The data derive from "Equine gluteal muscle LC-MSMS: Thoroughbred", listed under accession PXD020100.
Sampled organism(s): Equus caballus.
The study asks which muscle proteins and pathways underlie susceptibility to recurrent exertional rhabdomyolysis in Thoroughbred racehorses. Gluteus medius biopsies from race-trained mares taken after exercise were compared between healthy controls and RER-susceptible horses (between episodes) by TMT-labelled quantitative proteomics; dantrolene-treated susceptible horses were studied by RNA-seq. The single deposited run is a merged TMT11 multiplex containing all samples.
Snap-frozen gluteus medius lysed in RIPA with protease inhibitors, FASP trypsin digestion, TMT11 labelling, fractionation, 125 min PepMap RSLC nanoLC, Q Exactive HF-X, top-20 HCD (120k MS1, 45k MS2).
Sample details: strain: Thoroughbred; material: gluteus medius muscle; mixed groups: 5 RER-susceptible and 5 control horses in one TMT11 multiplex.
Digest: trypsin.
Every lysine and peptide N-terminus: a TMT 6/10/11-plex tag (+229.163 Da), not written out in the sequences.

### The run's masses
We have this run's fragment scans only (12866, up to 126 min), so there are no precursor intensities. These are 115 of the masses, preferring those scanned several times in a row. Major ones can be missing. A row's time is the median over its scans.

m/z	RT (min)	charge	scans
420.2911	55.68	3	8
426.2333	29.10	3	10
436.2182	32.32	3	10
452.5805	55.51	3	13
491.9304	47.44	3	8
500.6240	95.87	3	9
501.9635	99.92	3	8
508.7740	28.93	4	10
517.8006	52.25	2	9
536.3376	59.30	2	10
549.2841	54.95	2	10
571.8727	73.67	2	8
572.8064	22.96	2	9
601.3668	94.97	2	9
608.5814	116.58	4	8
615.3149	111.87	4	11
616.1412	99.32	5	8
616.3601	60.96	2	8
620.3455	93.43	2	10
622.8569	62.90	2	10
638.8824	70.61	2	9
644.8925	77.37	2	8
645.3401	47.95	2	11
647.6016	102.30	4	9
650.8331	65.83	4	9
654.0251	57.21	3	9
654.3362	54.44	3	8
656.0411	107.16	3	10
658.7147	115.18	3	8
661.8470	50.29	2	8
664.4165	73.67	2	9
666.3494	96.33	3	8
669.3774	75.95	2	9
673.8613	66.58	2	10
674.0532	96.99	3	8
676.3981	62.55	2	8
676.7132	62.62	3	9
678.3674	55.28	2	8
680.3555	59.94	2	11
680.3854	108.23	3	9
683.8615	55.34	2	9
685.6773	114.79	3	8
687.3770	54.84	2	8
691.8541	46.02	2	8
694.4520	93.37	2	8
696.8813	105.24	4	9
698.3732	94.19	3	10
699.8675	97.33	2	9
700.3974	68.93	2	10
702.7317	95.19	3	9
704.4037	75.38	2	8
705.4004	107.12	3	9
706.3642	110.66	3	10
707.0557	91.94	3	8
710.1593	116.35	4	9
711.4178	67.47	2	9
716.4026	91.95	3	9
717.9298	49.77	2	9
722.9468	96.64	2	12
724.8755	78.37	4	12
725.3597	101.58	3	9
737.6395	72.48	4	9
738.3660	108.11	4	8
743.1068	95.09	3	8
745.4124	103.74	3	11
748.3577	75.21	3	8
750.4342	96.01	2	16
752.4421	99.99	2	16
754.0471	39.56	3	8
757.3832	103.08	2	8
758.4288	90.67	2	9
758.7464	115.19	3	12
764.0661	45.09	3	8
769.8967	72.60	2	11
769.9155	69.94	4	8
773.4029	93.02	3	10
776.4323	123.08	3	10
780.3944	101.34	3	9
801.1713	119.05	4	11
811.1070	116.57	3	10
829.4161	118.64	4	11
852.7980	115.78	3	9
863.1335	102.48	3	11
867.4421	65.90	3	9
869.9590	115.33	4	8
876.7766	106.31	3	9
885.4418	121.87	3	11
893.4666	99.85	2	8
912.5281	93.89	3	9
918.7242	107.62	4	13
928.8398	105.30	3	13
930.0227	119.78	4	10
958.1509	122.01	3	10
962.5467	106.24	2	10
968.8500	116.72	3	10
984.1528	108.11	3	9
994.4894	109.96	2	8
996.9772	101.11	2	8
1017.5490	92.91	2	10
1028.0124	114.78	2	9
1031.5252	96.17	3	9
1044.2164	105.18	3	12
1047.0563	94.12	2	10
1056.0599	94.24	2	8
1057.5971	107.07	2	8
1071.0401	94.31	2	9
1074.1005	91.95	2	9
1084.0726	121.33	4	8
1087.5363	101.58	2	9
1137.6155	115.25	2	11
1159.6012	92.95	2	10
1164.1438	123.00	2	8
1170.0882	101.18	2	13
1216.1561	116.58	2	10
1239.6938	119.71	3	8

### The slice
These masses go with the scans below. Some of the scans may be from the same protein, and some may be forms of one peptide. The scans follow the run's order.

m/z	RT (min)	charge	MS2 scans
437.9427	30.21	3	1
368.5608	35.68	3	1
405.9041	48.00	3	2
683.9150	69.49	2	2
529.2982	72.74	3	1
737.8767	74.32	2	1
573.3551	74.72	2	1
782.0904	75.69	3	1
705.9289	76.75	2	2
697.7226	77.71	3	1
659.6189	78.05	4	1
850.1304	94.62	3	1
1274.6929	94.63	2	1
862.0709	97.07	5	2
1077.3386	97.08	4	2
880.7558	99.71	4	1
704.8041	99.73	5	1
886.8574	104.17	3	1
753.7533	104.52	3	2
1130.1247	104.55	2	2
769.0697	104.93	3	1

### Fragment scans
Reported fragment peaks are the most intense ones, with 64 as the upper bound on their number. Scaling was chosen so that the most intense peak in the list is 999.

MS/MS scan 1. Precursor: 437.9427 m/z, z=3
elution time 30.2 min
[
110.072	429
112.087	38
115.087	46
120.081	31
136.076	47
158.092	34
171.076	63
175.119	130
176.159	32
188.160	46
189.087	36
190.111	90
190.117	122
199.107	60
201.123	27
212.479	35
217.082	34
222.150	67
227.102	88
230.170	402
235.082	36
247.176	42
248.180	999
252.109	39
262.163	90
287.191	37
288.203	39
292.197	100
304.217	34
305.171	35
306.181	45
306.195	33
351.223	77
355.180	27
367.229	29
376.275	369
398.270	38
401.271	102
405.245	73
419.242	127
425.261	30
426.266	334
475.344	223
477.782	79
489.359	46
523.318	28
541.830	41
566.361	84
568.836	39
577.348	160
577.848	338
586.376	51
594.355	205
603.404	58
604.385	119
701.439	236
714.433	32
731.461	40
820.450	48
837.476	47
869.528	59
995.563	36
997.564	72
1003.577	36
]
First choice: GRPAPEVK, 0.99
From: Titin (TTN, A0A5F5PKC5)
Peak identities: 112.087 -> R-NH3 immonium | 222.150 -> b2++ | 230.170 -> whole tag | 262.163 -> b3-NH3++ | 287.191 -> b1 | 306.195 -> b4++ | 351.223 -> y4++ | 376.275 -> y1 | 419.242 -> b6++ | 426.266 -> b2-NH3 | 475.344 -> y2 | 523.318 -> b3-NH3 | 586.376 -> y3-H2O | 594.355 -> b4-NH3 | 604.385 -> y3 | 701.439 -> y4 | 820.450 -> b6-NH3 | 837.476 -> b6 | 869.528 -> y6

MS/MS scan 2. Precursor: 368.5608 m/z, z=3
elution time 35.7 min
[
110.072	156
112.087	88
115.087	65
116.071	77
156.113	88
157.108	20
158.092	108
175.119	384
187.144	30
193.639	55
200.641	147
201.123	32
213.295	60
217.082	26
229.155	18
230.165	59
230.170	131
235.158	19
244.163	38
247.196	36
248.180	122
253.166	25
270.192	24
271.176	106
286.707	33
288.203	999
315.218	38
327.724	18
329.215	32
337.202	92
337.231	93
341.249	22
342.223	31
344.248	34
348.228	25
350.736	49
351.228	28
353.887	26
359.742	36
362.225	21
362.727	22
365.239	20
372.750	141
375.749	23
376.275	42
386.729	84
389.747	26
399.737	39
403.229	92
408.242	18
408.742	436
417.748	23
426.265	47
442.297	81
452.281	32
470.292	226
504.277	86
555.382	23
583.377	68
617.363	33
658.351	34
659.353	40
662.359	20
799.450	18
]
First choice: RTLTDLR, 0.99
From: Titin (TTN, A0A5F5PKC5)
Peak identities: 112.087 -> R-NH3 immonium | 157.108 -> y1-H2O | 158.092 -> y1-NH3 | 175.119 -> y1 | 193.639 -> b1++ | 217.082 -> internal TD | 230.170 -> whole tag | 235.158 -> b2-H2O++ | 244.163 -> b2++ | 270.192 -> y2-H2O | 271.176 -> y2-NH3 | 288.203 -> y2 | 342.223 -> b4-H2O++ | 351.228 -> b4++ | 399.737 -> b5-H2O++ | 403.229 -> y3 | 408.742 -> b5++ | 470.292 -> b2-NH3 | 504.277 -> y4 | 583.377 -> b3-NH3 | 617.363 -> y5 | 799.450 -> b5-NH3

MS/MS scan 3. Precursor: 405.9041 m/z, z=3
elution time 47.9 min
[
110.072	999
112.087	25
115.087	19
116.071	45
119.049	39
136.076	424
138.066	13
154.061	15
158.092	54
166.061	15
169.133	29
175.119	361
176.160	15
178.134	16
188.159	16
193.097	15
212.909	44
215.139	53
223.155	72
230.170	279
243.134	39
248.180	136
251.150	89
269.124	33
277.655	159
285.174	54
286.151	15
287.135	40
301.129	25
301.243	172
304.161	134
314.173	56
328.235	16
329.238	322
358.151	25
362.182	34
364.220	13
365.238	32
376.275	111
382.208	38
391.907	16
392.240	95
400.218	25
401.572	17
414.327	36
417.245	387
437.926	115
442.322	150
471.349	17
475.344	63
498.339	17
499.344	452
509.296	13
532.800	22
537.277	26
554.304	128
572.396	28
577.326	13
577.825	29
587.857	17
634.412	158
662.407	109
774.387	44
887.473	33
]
First choice: VIGYHLER, 0.99
From: Titin (TTN, A0A5F5PKC5)
Peak identities: 110.072 -> H immonium | 112.087 -> R-NH3 immonium | 136.076 -> Y immonium | 158.092 -> y1-NH3 | 175.119 -> y1 | 215.139 -> internal LE-CO | 223.155 -> internal HL-CO | 230.170 -> whole tag | 243.134 -> internal LE | 251.150 -> internal HL | 277.655 -> y4++ | 286.151 -> y2-H2O | 287.135 -> y2-NH3 | 301.129 -> internal YH | 301.243 -> a1 | 304.161 -> y2 | 329.238 -> b1 | 358.151 -> internal GYH | 400.218 -> y3-NH3 | 414.327 -> a2 | 417.245 -> y3 | 442.322 -> b2 | 471.349 -> a3 | 499.344 -> b3 | 537.277 -> y4-NH3 | 554.304 -> y4 | 634.412 -> a4 | 662.407 -> b4 | 774.387 -> y6 | 887.473 -> y7

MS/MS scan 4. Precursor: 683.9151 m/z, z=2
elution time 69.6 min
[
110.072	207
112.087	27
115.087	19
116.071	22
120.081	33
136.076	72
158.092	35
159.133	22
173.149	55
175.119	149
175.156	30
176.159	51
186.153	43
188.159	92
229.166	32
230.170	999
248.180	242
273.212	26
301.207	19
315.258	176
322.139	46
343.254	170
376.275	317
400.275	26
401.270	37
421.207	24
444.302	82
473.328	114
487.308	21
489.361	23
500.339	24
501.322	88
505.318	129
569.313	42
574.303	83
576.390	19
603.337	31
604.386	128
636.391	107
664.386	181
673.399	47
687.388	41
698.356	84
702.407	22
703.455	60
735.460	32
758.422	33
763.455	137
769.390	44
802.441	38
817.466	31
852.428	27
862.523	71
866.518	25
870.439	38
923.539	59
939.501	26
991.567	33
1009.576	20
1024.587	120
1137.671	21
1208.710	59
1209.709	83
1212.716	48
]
First choice: ITGYVVEK, 0.99
From: Titin (TTN, A0A5F5PKC5)
Peak identities: 136.076 -> Y immonium | 230.170 -> whole tag | 315.258 -> a1 | 322.139 -> internal TGY | 343.254 -> b1 | 376.275 -> y1 | 421.207 -> internal TGYV | 444.302 -> b2 | 473.328 -> a3 | 487.308 -> y2-H2O | 501.322 -> b3 | 505.318 -> y2 | 604.386 -> y3 | 636.391 -> a4 | 664.386 -> b4 | 703.455 -> y4 | 735.460 -> a5 | 763.455 -> b5 | 862.523 -> b6 | 866.518 -> y5 | 923.539 -> y6 | 991.567 -> b7 | 1024.587 -> y7
Another precursor seems to contribute: AASDIAMTELPPTHPIR (3+, m/z 683.70): 175.119 -> y1 | 574.303 -> b4 | 687.388 -> b5 | 758.422 -> b6 | 817.466 -> y7

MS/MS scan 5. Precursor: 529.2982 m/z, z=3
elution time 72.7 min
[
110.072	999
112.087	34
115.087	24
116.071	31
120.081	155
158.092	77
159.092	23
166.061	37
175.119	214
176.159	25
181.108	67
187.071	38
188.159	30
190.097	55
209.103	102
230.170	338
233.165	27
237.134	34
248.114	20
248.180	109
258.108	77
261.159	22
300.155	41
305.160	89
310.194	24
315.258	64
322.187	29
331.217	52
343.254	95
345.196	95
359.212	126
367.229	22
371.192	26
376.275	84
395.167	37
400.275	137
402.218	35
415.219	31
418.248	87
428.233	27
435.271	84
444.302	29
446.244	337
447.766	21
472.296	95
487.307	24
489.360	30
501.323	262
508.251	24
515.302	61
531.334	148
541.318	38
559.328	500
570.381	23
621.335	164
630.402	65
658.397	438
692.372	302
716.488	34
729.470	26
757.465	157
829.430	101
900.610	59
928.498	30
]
First choice: DTIVVHAGELFR, 0.99
From: Titin (TTN, A0A5F5PKC5)
Peak identities: 110.072 -> H immonium | 112.087 -> R-NH3 immonium | 120.081 -> F immonium | 158.092 -> y1-NH3 | 175.119 -> y1 | 181.108 -> internal HA-CO | 187.071 -> internal GE | 209.103 -> internal HA | 230.170 -> whole tag | 233.165 -> internal LF-CO | 237.134 -> internal VH | 258.108 -> internal AGE | 261.159 -> internal LF | 300.155 -> internal GEL | 305.160 -> y2-NH3 | 322.187 -> y2 | 345.196 -> b1 | 371.192 -> internal AGEL | 395.167 -> internal HAGE | 415.219 -> y7++ | 418.248 -> a2 | 428.233 -> b2-H2O | 435.271 -> y3 | 446.244 -> b2 | 447.766 -> b6++ | 531.334 -> a3 | 541.318 -> b3-H2O | 559.328 -> b3 | 621.335 -> y5 | 630.402 -> a4 | 658.397 -> b4 | 692.372 -> y6 | 729.470 -> a5 | 757.465 -> b5 | 829.430 -> y7 | 928.498 -> y8

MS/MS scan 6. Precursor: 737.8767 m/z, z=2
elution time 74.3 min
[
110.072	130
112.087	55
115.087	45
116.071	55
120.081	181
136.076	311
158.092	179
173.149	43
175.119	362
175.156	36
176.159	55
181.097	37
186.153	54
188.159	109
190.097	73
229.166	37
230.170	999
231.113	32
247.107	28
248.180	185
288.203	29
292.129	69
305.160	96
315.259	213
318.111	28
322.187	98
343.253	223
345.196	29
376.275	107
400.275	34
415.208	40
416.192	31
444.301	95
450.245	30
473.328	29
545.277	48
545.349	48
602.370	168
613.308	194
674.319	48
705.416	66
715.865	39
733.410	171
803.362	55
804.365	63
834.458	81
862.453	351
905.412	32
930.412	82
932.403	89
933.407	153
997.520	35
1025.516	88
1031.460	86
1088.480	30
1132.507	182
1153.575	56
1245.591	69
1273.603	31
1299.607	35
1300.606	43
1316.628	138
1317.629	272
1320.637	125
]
First choice: LTTGMEYQFR, 0.99
From: Titin (TTN, A0A5F5PKC5)
Peak identities: 112.087 -> R-NH3 immonium | 120.081 -> F immonium | 136.076 -> Y immonium | 158.092 -> y1-NH3 | 175.119 -> y1 | 230.170 -> whole tag | 292.129 -> internal YQ | 305.160 -> y2-NH3 | 315.259 -> a1 | 318.111 -> internal GME | 322.187 -> y2 | 343.253 -> b1 | 444.301 -> b2 | 450.245 -> y3 | 545.349 -> b3 | 602.370 -> b4 | 613.308 -> y4 | 705.416 -> a5 | 733.410 -> b5 | 834.458 -> a6 | 862.453 -> b6 | 930.412 -> y7 | 997.520 -> a7 | 1025.516 -> b7 | 1031.460 -> y8 | 1132.507 -> y9 | 1153.575 -> b8

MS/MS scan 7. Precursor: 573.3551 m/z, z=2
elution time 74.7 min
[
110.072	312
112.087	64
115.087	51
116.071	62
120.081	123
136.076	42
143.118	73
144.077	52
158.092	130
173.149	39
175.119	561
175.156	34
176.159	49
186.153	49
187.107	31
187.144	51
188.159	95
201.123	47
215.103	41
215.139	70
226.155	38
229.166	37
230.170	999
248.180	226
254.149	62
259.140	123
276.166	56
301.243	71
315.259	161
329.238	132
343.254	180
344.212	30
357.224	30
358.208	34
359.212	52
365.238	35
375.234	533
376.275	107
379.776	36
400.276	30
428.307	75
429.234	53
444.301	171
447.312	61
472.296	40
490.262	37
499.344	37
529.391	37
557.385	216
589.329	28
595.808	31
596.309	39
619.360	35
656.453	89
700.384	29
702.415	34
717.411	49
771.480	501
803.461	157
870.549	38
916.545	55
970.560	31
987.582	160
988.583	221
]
First choice: ITLVDVTR, 0.99
From: Titin (TTN, A0A5F5PKC5)
Peak identities: 112.087 -> R-NH3 immonium | 158.092 -> y1-NH3 | 175.119 -> y1 | 187.107 -> internal VD-CO | 187.144 -> internal TL-CO | 201.123 -> internal VT | 215.103 -> internal VD | 215.139 -> internal TL | 230.170 -> whole tag | 259.140 -> y2-NH3 | 276.166 -> y2 | 315.259 -> a1 | 343.254 -> b1 | 357.224 -> y3-H2O | 358.208 -> y3-NH3 | 375.234 -> y3 | 429.234 -> internal TLVD | 444.301 -> b2 | 490.262 -> y4 | 529.391 -> a3 | 557.385 -> b3 | 589.329 -> y5 | 656.453 -> b4 | 702.415 -> y6 | 771.480 -> b5 | 803.461 -> y7 | 870.549 -> b6

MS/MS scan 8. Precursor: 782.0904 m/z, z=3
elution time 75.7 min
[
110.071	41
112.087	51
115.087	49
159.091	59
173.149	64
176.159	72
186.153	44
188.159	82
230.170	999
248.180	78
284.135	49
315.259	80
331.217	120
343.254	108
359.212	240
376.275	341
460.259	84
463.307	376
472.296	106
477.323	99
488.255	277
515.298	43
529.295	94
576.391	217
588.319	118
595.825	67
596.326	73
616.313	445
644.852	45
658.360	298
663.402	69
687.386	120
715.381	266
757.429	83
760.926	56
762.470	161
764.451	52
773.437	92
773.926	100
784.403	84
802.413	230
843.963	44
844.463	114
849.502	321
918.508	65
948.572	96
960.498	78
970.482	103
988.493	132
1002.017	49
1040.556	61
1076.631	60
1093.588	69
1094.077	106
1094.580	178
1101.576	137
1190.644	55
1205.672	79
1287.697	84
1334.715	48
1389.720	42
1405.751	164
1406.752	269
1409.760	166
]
First choice: LEADVSGRPPPTMTWTK, 0.99
From: Titin (TTN, A0A5F5PKC5)
Peak identities: 112.087 -> R-NH3 immonium | 159.091 -> W immonium | 230.170 -> whole tag | 315.259 -> a1 | 343.254 -> b1 | 376.275 -> y1 | 472.296 -> b2 | 477.323 -> y2 | 529.295 -> b8++ | 595.825 -> y8++ | 596.326 -> y8++ isotope | 658.360 -> b4 | 663.402 -> y3 | 757.429 -> b5 | 764.451 -> y4 | 843.963 -> y13++ | 844.463 -> b6 | 1040.556 -> b8-NH3 | 1093.588 -> y7 | 1190.644 -> y8 | 1287.697 -> y9
Another precursor seems to contribute: EEQVSWLSK (2+, m/z 782.44): 463.307 -> y2 | 488.255 -> b2 | 576.391 -> y3 | 616.313 -> b3 | 715.381 -> b4 | 762.470 -> y4 | 802.413 -> b5 | 849.502 -> y5 | 948.572 -> y6 | 988.493 -> b6 | 1076.631 -> y7 | 1101.576 -> b7 | 1205.672 -> y8

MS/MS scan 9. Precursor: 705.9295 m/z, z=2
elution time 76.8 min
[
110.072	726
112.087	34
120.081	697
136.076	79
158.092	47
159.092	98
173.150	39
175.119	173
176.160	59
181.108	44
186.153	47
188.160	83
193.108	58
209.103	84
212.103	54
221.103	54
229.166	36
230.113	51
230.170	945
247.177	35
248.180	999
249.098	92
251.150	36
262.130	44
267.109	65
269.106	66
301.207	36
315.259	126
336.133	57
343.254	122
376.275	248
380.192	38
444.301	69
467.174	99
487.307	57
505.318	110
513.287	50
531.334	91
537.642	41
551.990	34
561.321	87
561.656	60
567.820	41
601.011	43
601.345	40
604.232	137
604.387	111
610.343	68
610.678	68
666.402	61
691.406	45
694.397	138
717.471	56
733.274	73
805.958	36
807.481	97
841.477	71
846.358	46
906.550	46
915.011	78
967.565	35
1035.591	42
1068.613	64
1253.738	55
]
First choice: ITSYIVEK, 0.99
From: Titin (TTN, A0A5F5PKC5)
Peak identities: 136.076 -> Y immonium | 230.170 -> whole tag | 315.259 -> a1 | 343.254 -> b1 | 376.275 -> y1 | 444.301 -> b2 | 487.307 -> y2-H2O | 505.318 -> y2 | 531.334 -> b3 | 604.387 -> y3 | 666.402 -> a4 | 694.397 -> b4 | 717.471 -> y4 | 807.481 -> b5 | 906.550 -> b6 | 967.565 -> y6 | 1035.591 -> b7 | 1068.613 -> y7

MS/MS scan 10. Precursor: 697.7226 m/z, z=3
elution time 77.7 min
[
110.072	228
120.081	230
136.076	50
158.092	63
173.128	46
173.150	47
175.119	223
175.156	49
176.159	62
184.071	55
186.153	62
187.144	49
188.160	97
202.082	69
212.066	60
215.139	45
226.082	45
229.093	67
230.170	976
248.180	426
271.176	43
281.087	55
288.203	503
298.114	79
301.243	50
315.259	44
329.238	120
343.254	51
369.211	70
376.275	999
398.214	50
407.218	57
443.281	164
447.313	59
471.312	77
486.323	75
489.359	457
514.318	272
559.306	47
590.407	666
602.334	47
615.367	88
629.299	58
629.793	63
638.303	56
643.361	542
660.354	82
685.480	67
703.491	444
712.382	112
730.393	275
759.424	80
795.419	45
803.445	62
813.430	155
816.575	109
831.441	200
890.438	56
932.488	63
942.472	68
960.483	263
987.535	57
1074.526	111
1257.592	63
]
First choice: VNAESTENNSLLTIK, 0.99
From: Titin (TTN, A0A5F5PKC5)
Peak identities: 184.071 -> internal NS-H2O | 187.144 -> internal LT-CO | 202.082 -> internal NS | 215.139 -> internal LT | 229.093 -> internal NN | 230.170 -> whole tag | 301.243 -> a1 | 329.238 -> b1 | 376.275 -> y1 | 443.281 -> b2 | 486.323 -> a3 | 489.359 -> y2 | 514.318 -> b3 | 590.407 -> y3 | 615.367 -> a4 | 643.361 -> b4 | 685.480 -> y4-H2O | 703.491 -> y4 | 712.382 -> b5-H2O | 730.393 -> b5 | 803.445 -> a6 | 813.430 -> b6-H2O | 816.575 -> y5 | 831.441 -> b6 | 932.488 -> a7 | 942.472 -> b7-H2O | 960.483 -> b7 | 1074.526 -> b8 | 1257.592 -> b10-H2O

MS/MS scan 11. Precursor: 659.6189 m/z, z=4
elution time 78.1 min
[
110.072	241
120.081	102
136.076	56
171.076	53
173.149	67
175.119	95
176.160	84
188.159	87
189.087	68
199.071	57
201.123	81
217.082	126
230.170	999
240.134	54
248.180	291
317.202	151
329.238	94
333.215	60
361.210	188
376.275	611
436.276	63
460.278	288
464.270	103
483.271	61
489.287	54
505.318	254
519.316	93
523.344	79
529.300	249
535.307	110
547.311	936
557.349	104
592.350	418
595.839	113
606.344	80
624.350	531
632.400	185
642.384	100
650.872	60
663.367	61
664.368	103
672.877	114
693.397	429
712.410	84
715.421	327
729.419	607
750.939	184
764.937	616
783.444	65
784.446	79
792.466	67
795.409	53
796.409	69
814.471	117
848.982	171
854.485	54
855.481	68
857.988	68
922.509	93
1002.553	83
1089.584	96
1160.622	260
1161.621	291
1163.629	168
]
First choice: VLDRPGPPEGPLAVSEVTSEK, 0.98
From: Titin (TTN, A0A5F5PKC5)
Peak identities: 171.076 -> internal TS-H2O | 189.087 -> internal TS | 199.071 -> internal SE-H2O | 201.123 -> internal VT | 217.082 -> internal SE | 230.170 -> whole tag | 329.238 -> b1 | 376.275 -> y1 | 505.318 -> y2 | 557.349 -> b3 | 592.350 -> y3 | 595.839 -> b9++ | 624.350 -> b10++ | 664.368 -> b11-NH3++ | 672.877 -> b11++ | 693.397 -> y4 | 729.419 -> b12++ | 764.937 -> b13++ | 792.466 -> y5 | 814.471 -> b14++ | 848.982 -> b15-H2O++ | 857.988 -> b15++ | 922.509 -> b16++ | 1161.621 -> y9-NH3

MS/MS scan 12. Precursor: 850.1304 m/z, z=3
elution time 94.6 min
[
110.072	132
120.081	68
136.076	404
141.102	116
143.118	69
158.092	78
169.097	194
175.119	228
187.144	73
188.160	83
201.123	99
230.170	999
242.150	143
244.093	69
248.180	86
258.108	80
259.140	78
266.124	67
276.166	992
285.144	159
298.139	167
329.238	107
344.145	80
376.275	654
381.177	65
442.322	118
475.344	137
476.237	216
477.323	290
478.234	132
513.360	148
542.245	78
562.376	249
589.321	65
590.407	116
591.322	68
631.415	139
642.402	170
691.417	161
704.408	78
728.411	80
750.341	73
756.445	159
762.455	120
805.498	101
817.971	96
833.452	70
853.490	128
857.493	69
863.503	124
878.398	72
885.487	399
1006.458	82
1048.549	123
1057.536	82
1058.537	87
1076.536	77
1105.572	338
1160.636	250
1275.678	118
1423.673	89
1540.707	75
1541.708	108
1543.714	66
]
First choice: VLAENEYGIGLPAETAESVK, 0.99
From: Titin (TTN, A0A5F5PKC5)
Peak identities: 136.076 -> Y immonium | 230.170 -> whole tag | 298.139 -> internal PAE | 329.238 -> b1 | 376.275 -> y1 | 442.322 -> b2 | 475.344 -> y2 | 513.360 -> b3 | 562.376 -> y3 | 642.402 -> b4 | 691.417 -> y4 | 756.445 -> b5 | 762.455 -> y5 | 857.493 -> a6 | 863.503 -> y6 | 885.487 -> b6 | 1048.549 -> b7 | 1105.572 -> b8 | 1160.636 -> y9 | 1275.678 -> b10

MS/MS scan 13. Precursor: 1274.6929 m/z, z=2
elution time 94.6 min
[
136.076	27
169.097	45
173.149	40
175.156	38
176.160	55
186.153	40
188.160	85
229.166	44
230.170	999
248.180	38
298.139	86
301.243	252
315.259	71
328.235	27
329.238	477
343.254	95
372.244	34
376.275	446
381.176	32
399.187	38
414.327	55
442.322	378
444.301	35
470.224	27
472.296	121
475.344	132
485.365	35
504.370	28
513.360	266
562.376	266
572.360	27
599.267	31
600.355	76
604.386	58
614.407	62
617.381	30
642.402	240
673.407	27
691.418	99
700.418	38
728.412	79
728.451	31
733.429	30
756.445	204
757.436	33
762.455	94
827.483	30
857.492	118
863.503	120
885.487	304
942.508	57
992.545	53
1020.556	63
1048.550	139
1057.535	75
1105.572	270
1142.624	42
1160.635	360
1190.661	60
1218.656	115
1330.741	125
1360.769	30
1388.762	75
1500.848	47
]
The same neutral mass as scan 12, at another charge and at about the same time. The peaks in common include scan 12's b8, y1, y2, y3, y4, y5, y6 and y9.
First choice: VLAENEYGIGLPAETAESVK, 0.99
From: Titin (TTN, A0A5F5PKC5)
Peak identities: 136.076 -> Y immonium | 169.097 -> internal PA | 230.170 -> whole tag | 298.139 -> internal PAE | 301.243 -> a1 | 329.238 -> b1 | 376.275 -> y1 | 399.187 -> internal PAET | 414.327 -> a2 | 442.322 -> b2 | 470.224 -> internal PAETA | 475.344 -> y2 | 485.365 -> a3 | 513.360 -> b3 | 562.376 -> y3 | 599.267 -> internal PAETAE | 614.407 -> a4 | 642.402 -> b4 | 673.407 -> y4-H2O | 691.418 -> y4 | 728.451 -> a5 | 756.445 -> b5 | 762.455 -> y5 | 857.492 -> a6 | 863.503 -> y6 | 885.487 -> b6 | 992.545 -> y7 | 1020.556 -> a7 | 1048.550 -> b7 | 1105.572 -> b8 | 1142.624 -> y9-H2O | 1160.635 -> y9 | 1190.661 -> a9 | 1218.656 -> b9 | 1330.741 -> y11 | 1360.769 -> a11 | 1388.762 -> b11 | 1500.848 -> y13

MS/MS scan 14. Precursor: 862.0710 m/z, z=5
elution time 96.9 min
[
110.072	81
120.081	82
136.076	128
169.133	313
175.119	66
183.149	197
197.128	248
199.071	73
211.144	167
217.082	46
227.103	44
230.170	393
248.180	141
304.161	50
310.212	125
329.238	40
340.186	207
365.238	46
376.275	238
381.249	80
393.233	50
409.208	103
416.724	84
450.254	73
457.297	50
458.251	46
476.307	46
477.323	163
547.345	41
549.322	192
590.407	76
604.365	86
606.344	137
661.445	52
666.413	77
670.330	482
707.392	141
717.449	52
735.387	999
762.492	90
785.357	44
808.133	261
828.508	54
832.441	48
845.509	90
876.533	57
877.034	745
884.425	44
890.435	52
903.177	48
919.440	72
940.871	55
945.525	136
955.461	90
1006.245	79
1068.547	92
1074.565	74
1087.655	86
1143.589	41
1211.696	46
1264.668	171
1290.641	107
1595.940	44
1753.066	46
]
First choice: YGVGEPLESEPVLAVDPFGRPDPPKNPEVTAITK, 0.99
From: Titin (TTN, A0A5F5PKC5)
Peak identities: 120.081 -> F immonium | 136.076 -> Y immonium | 169.133 -> internal PV-CO | 183.149 -> internal PL-CO | 197.128 -> internal PV | 199.071 -> internal ES-H2O | 211.144 -> internal PL | 217.082 -> internal ES | 227.103 -> internal EP | 230.170 -> whole tag | 310.212 -> internal PVL | 340.186 -> internal EPL | 365.238 -> a1 | 376.275 -> y1 | 381.249 -> internal PVLA | 393.233 -> b1 | 450.254 -> b2 | 458.251 -> internal PFGR | 477.323 -> y2 | 549.322 -> b3 | 590.407 -> y3 | 606.344 -> b4 | 661.445 -> y4 | 666.413 -> internal PPKN | 670.330 -> internal PFGRPD | 707.392 -> a5 | 735.387 -> b5 | 762.492 -> y5 | 808.133 -> y18+++ | 828.508 -> y11++ | 832.441 -> b6 | 877.034 -> y12++ | 903.177 -> y21+++ | 940.871 -> y22+++ | 945.525 -> b7 | 1006.245 -> y24+++ | 1074.565 -> b8 | 1087.655 -> y8 | 1143.589 -> b9-H2O | 1211.696 -> y18++ | 1290.641 -> b10 | 1753.066 -> y12

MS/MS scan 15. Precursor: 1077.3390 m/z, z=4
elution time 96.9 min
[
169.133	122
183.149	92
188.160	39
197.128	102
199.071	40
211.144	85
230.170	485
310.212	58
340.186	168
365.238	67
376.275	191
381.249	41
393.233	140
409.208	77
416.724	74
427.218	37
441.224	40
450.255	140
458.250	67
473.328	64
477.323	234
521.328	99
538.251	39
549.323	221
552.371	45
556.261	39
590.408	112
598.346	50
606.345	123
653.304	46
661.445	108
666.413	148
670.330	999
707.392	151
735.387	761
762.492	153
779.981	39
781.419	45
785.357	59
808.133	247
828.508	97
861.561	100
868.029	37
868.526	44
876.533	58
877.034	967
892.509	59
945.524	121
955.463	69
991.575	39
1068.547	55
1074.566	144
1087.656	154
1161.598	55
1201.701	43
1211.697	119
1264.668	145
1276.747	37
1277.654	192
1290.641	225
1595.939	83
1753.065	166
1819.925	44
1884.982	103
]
Same neutral mass as scan 14, at another charge and at about the same time. The peaks in common include scan 14's y4, y5, y8, y11++, y12, y12++, y18++ and y18+++.
First choice: YGVGEPLESEPVLAVDPFGRPDPPKNPEVTAITK, 0.99
From: Titin (TTN, A0A5F5PKC5)
Peak identities: 169.133 -> internal PV-CO | 183.149 -> internal PL-CO | 197.128 -> internal PV | 211.144 -> internal PL | 230.170 -> whole tag | 310.212 -> internal PVL | 340.186 -> internal EPL | 365.238 -> a1 | 376.275 -> y1 | 381.249 -> internal PVLA | 393.233 -> b1 | 427.218 -> internal PLES | 450.255 -> b2 | 458.250 -> internal PFGR | 477.323 -> y2 | 521.328 -> a3 | 549.323 -> b3 | 552.371 -> internal PPK | 556.261 -> internal PLESE | 590.408 -> y3 | 606.345 -> b4 | 661.445 -> y4 | 666.413 -> internal PPKN | 670.330 -> internal PFGRPD | 707.392 -> a5 | 735.387 -> b5 | 762.492 -> y5 | 779.981 -> y10++ | 808.133 -> y18+++ | 828.508 -> y11++ | 861.561 -> y6 | 868.029 -> y12-H2O++ | 868.526 -> y12-NH3++ | 877.034 -> y12++ | 892.509 -> internal PPKNPE | 945.524 -> b7 | 1074.566 -> b8 | 1087.656 -> y8 | 1161.598 -> b9 | 1201.701 -> y9 | 1211.697 -> y18++ | 1277.654 -> b22++ | 1290.641 -> b10 | 1753.065 -> y12 | 1884.982 -> b16

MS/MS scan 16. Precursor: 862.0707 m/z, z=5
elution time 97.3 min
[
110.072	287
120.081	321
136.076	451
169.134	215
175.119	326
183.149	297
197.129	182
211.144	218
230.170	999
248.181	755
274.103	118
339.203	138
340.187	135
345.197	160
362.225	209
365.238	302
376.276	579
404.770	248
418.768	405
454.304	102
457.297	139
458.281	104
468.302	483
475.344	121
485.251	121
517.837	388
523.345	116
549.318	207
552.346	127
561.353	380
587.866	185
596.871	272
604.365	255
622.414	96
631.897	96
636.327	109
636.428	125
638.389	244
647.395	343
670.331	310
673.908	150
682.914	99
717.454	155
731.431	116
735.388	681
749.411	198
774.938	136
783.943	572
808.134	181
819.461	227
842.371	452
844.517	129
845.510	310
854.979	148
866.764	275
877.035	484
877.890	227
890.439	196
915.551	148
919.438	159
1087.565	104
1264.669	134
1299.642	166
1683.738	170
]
Same precursor as scan 14 and at about the same time. The peaks in common include that scan's b3, b5, y1, y12++ and y18+++.
First choice: YGVGEPLESEPVLAVDPFGRPDPPKNPEVTAITK, 0.55 / DLLFKDSALGFLRIPPAMDTWLYLGYEYVTAIR, 0.05
From: Titin (TTN, A0A5F5PKC5), if the peptide is right
Peak identities (top candidate): 120.081 -> F immonium | 136.076 -> Y immonium | 230.170 -> whole tag | 365.238 -> a1 | 376.276 -> y1 | 549.318 -> b3 | 735.388 -> b5 | 808.134 -> y18+++ | 877.035 -> y12++

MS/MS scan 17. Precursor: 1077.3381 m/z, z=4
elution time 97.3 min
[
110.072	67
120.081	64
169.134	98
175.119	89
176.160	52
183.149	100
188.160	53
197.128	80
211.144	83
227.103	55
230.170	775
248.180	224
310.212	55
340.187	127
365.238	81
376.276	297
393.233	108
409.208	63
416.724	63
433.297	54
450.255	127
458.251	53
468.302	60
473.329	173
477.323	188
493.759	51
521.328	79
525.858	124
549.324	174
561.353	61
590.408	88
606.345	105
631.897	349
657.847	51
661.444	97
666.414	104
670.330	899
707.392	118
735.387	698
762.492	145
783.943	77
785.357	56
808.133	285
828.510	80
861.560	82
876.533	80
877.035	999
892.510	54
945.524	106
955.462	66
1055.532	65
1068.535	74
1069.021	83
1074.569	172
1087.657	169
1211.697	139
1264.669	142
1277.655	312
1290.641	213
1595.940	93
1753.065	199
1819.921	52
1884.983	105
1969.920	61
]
Same precursor as scan 15 and at about the same time. Shared peaks include scan 15's y5, y6, y8, y11++, y12, y12++, y18++ and y18+++.
First choice: YGVGEPLESEPVLAVDPFGRPDPPKNPEVTAITK, 0.99
From: Titin (TTN, A0A5F5PKC5)
Peak identities: 120.081 -> F immonium | 169.134 -> internal PV-CO | 183.149 -> internal PL-CO | 197.128 -> internal PV | 211.144 -> internal PL | 227.103 -> internal EP | 230.170 -> whole tag | 310.212 -> internal PVL | 340.187 -> internal EPL | 365.238 -> a1 | 376.276 -> y1 | 393.233 -> b1 | 450.255 -> b2 | 458.251 -> internal PFGR | 477.323 -> y2 | 521.328 -> a3 | 549.324 -> b3 | 590.408 -> y3 | 606.345 -> b4 | 661.444 -> y4 | 666.414 -> internal PPKN | 670.330 -> internal PFGRPD | 707.392 -> a5 | 735.387 -> b5 | 762.492 -> y5 | 808.133 -> y18+++ | 828.510 -> y11++ | 861.560 -> y6 | 877.035 -> y12++ | 892.510 -> internal PPKNPE | 945.524 -> b7 | 1074.569 -> b8 | 1087.657 -> y8 | 1211.697 -> y18++ | 1277.655 -> b22++ | 1290.641 -> b10 | 1753.065 -> y12 | 1884.983 -> b16

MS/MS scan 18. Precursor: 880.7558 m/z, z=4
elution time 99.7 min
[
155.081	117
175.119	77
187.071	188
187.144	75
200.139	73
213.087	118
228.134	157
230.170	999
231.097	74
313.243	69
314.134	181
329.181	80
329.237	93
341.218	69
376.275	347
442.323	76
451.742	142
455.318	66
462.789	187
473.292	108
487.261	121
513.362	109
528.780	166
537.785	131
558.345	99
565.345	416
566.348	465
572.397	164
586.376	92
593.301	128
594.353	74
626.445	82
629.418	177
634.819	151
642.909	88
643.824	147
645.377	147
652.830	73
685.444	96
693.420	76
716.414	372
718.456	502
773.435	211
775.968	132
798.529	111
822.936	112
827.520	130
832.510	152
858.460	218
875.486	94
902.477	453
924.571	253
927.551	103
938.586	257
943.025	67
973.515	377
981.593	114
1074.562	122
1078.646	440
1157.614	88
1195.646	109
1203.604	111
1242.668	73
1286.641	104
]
First choice: LTNSAGEATETLNIIVLDKPGPPTGPVK, 0.99
From: Titin (TTN, A0A5F5PKC5)
Peak identities: 155.081 -> internal PG | 187.071 -> internal GE | 200.139 -> internal LN-CO | 213.087 -> internal TE-H2O | 228.134 -> internal LN | 230.170 -> whole tag | 231.097 -> internal TE | 329.181 -> internal TLN | 341.218 -> internal LNI | 376.275 -> y1 | 455.318 -> internal KP | 462.789 -> y7++ | 473.292 -> internal DK | 558.345 -> b3 | 572.397 -> y3 | 586.376 -> internal LDK | 629.418 -> y4 | 645.377 -> b4 | 685.444 -> internal VLDK | 716.414 -> b5 | 718.456 -> y10++ | 773.435 -> b6 | 775.968 -> y11++ | 827.520 -> y6 | 832.510 -> y12++ | 902.477 -> b7 | 924.571 -> y7 | 938.586 -> y14++ | 973.515 -> b8 | 981.593 -> y8 | 1074.562 -> b9 | 1078.646 -> y9 | 1203.604 -> b10 | 1286.641 -> b11-H2O

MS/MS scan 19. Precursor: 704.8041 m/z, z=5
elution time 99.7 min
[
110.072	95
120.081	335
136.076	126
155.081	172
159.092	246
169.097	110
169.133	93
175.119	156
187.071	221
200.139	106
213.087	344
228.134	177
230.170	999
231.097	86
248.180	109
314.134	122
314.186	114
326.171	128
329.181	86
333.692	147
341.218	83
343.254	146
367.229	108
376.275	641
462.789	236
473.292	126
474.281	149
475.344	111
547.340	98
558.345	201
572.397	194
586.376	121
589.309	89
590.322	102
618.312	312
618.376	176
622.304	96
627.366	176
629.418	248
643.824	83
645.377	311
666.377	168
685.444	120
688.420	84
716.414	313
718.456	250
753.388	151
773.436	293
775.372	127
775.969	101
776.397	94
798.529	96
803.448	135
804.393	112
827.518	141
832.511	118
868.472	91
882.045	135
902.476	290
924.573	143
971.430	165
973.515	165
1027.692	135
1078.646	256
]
The same neutral mass as scan 18, in a different charge state and at about the same time. Recurring here: scan 18's y4, y6, y7, y7++, y9, y10++, y11++ and y12++.
First choice: LTNSAGEATETLNIIVLDKPGPPTGPVK, 0.99
From: Titin (TTN, A0A5F5PKC5)
Peak identities: 230.170 -> whole tag | 329.181 -> internal TLN | 341.218 -> internal LNI | 343.254 -> b1 | 376.275 -> y1 | 462.789 -> y7++ | 475.344 -> y2 | 558.345 -> b3 | 572.397 -> y3 | 586.376 -> internal LDK | 627.366 -> b4-H2O | 629.418 -> y4 | 645.377 -> b4 | 685.444 -> internal VLDK | 688.420 -> a5 | 716.414 -> b5 | 718.456 -> y10++ | 773.436 -> b6 | 775.969 -> y11++ | 827.518 -> y6 | 832.511 -> y12++ | 882.045 -> y13++ | 902.476 -> b7 | 924.573 -> y7 | 973.515 -> b8 | 1078.646 -> y9

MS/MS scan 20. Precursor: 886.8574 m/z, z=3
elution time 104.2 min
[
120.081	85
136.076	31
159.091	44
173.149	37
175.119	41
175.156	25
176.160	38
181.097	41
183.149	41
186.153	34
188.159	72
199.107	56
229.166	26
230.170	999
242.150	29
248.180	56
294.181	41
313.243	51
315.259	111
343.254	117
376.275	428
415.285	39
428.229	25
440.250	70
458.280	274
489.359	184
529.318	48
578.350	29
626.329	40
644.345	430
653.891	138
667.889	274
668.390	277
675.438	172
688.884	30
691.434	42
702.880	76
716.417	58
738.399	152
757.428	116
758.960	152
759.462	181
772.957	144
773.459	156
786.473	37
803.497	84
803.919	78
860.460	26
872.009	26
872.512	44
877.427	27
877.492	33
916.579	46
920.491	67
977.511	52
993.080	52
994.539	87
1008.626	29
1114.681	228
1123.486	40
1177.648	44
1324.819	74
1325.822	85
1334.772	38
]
First choice: IDADIYGKPIPTIQWIK, 0.99
From: Titin (TTN, A0A5F5PKC5)
Peak identities: 136.076 -> Y immonium | 159.091 -> W immonium | 181.097 -> internal PT-H2O | 199.107 -> internal PT | 230.170 -> whole tag | 242.150 -> internal IQ | 315.259 -> a1 | 343.254 -> b1 | 376.275 -> y1 | 415.285 -> internal GK | 428.229 -> internal IQW | 440.250 -> internal PTIQ | 458.280 -> b2 | 489.359 -> y2 | 529.318 -> b3 | 578.350 -> internal YGK | 626.329 -> b4-H2O | 644.345 -> b4 | 667.889 -> b8++ | 668.390 -> b8++ isotope | 675.438 -> y3 | 691.434 -> internal IYGK | 716.417 -> b9++ | 757.428 -> b5 | 772.957 -> b10++ | 773.459 -> b10++ isotope | 786.473 -> y4-NH3 | 803.497 -> y4 | 872.009 -> b12++ | 872.512 -> b12++ isotope | 916.579 -> y5 | 920.491 -> b6 | 977.511 -> b7 | 1114.681 -> y7 | 1324.819 -> y9 | 1325.822 -> y9 isotope | 1334.772 -> b8

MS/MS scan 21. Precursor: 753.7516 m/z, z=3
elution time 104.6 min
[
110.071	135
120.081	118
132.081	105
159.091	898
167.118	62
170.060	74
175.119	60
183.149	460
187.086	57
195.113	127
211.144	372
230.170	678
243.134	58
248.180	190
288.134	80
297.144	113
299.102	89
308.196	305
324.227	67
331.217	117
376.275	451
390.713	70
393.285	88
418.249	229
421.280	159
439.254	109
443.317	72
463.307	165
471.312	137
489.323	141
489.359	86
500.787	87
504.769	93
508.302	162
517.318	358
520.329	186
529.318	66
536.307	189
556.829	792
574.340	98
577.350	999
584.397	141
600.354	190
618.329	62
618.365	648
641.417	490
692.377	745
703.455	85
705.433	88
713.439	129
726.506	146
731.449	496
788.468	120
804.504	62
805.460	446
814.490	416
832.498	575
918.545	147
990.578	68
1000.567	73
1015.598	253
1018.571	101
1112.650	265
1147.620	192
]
First choice: TSVTLTWEPPLLDGGSK, 0.99
From: Titin (TTN, A0A5F5PKC5)
Peak identities: 159.091 -> W immonium | 167.118 -> internal PP-CO | 183.149 -> internal PL-CO | 195.113 -> internal PP | 211.144 -> internal PL | 230.170 -> whole tag | 288.134 -> internal TW | 308.196 -> internal PPL | 324.227 -> internal PLL | 331.217 -> b1 | 376.275 -> y1 | 418.249 -> b2 | 421.280 -> internal PPLL | 439.254 -> internal PLLD | 463.307 -> y2 | 489.323 -> a3 | 508.302 -> y8++ | 517.318 -> b3 | 520.329 -> y3 | 536.307 -> internal PPLLD | 556.829 -> y9++ | 577.350 -> y4 | 600.354 -> b4-H2O | 618.365 -> b4 | 692.377 -> y5 | 703.455 -> a5 | 713.439 -> b5-H2O | 731.449 -> b5 | 804.504 -> a6 | 805.460 -> y6 | 814.490 -> b6-H2O | 832.498 -> b6 | 918.545 -> y7 | 990.578 -> a7 | 1000.567 -> b7-H2O | 1015.598 -> y8 | 1018.571 -> b7 | 1112.650 -> y9 | 1147.620 -> b8

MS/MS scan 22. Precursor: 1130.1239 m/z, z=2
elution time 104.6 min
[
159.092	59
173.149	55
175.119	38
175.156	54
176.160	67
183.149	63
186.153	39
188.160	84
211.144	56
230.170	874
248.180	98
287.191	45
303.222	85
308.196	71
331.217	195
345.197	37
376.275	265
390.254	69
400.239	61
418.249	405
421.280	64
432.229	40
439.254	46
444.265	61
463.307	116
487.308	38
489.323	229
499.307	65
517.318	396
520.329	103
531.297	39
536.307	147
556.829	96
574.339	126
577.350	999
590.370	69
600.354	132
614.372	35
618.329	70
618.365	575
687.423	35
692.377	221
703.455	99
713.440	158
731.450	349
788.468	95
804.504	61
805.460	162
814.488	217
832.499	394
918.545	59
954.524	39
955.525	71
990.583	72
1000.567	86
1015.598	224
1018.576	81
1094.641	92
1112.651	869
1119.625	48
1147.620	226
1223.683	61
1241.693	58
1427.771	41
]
The same neutral mass as scan 21, at another charge and at about the same time. Shared peaks include scan 21's y3, y4, y5, y6, y7, y8, y9 and y9++.
First choice: TSVTLTWEPPLLDGGSK, 0.99
From: Titin (TTN, A0A5F5PKC5)
Peak identities: 159.092 -> W immonium | 183.149 -> internal PL-CO | 211.144 -> internal PL | 230.170 -> whole tag | 303.222 -> a1 | 308.196 -> internal PPL | 331.217 -> b1 | 376.275 -> y1 | 390.254 -> a2 | 400.239 -> b2-H2O | 418.249 -> b2 | 421.280 -> internal PPLL | 439.254 -> internal PLLD | 463.307 -> y2 | 489.323 -> a3 | 499.307 -> b3-H2O | 517.318 -> b3 | 520.329 -> y3 | 536.307 -> internal PPLLD | 556.829 -> y9++ | 577.350 -> y4 | 590.370 -> a4 | 600.354 -> b4-H2O | 618.365 -> b4 | 692.377 -> y5 | 703.455 -> a5 | 713.440 -> b5-H2O | 731.450 -> b5 | 804.504 -> a6 | 805.460 -> y6 | 814.488 -> b6-H2O | 832.499 -> b6 | 918.545 -> y7 | 990.583 -> a7 | 1000.567 -> b7-H2O | 1015.598 -> y8 | 1018.576 -> b7 | 1094.641 -> y9-H2O | 1112.651 -> y9 | 1119.625 -> a8 | 1147.620 -> b8 | 1223.683 -> y10-H2O | 1241.693 -> y10 | 1427.771 -> y11

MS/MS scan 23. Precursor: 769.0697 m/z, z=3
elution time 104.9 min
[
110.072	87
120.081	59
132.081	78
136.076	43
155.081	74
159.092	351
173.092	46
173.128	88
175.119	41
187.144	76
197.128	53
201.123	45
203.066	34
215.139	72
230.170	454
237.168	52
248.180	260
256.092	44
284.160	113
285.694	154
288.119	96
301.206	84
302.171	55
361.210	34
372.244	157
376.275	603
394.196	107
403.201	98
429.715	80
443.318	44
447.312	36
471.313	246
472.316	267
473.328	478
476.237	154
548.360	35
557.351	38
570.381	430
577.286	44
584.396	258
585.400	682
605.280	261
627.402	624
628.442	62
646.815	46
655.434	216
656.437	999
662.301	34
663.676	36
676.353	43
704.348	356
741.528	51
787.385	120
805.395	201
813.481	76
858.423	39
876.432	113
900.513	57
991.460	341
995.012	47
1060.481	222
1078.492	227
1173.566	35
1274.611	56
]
First choice: MDEVTADSITLSWGPPK, 0.99
From: Titin (TTN, A0A5F5PKC5)
Peak identities: 155.081 -> internal GP | 159.092 -> W immonium | 173.092 -> internal TA | 173.128 -> internal VT-CO | 187.144 -> internal IT-CO | 197.128 -> internal IT-H2O | 201.123 -> internal VT | 203.066 -> internal DS | 215.139 -> internal IT | 230.170 -> whole tag | 237.168 -> y2++ | 284.160 -> internal SIT-H2O | 285.694 -> y3++ | 288.119 -> internal TAD | 302.171 -> internal SIT | 361.210 -> b1 | 376.275 -> y1 | 473.328 -> y2 | 476.237 -> b2 | 570.381 -> y3 | 577.286 -> a3 | 605.280 -> b3 | 627.402 -> y4 | 676.353 -> a4 | 704.348 -> b4 | 787.385 -> b5-H2O | 805.395 -> b5 | 813.481 -> y5 | 858.423 -> b6-H2O | 876.432 -> b6 | 900.513 -> y6 | 991.460 -> b7 | 1060.481 -> b8-H2O | 1078.492 -> b8 | 1173.566 -> b9-H2O | 1274.611 -> b10-H2O

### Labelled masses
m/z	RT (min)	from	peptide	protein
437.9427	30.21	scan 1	GRPAPEVK	TTN
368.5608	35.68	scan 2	RTLTDLR	TTN
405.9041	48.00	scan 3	VIGYHLER	TTN
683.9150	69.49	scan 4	ITGYVVEK	TTN
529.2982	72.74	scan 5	DTIVVHAGELFR	TTN
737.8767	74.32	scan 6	LTTGMEYQFR	TTN
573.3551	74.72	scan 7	ITLVDVTR	TTN
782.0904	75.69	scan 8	LEADVSGRPPPTMTWTK	TTN
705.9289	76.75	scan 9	ITSYIVEK	TTN
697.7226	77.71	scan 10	VNAESTENNSLLTIK	TTN
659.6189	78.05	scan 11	VLDRPGPPEGPLAVSEVTSEK	TTN
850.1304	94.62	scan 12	VLAENEYGIGLPAETAESVK	TTN
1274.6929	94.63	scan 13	VLAENEYGIGLPAETAESVK	TTN
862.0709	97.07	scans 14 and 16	YGVGEPLESEPVLAVDPFGRPDPPKNPEVTAITK	TTN
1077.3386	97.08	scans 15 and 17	YGVGEPLESEPVLAVDPFGRPDPPKNPEVTAITK	TTN
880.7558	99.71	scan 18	LTNSAGEATETLNIIVLDKPGPPTGPVK	TTN
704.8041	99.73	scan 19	LTNSAGEATETLNIIVLDKPGPPTGPVK	TTN
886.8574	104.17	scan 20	IDADIYGKPIPTIQWIK	TTN
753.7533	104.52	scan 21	TSVTLTWEPPLLDGGSK	TTN
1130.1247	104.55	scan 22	TSVTLTWEPPLLDGGSK	TTN
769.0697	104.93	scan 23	MDEVTADSITLSWGPPK	TTN

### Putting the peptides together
- Scans 1, 2, 3, 4, 5, 6, 7, 8, 9, 10, 11, 12, 13, 14, 15, 17, 18, 19, 20, 21, 22 and 23: 17 peptides of Titin (TTN, A0A5F5PKC5). These scans cover residues 22113-22122, 22278-22285, 22371-22387, 22441-22461, 22525-22558, 22597-22603, 22776-22783, 22856-22872, 22915-22934, 22945-22952, 23084-23098, 23112-23156, 23262-23269, 23360-23367 and 23441-23469 of its 34359 residues. Scan 16 may belong here too.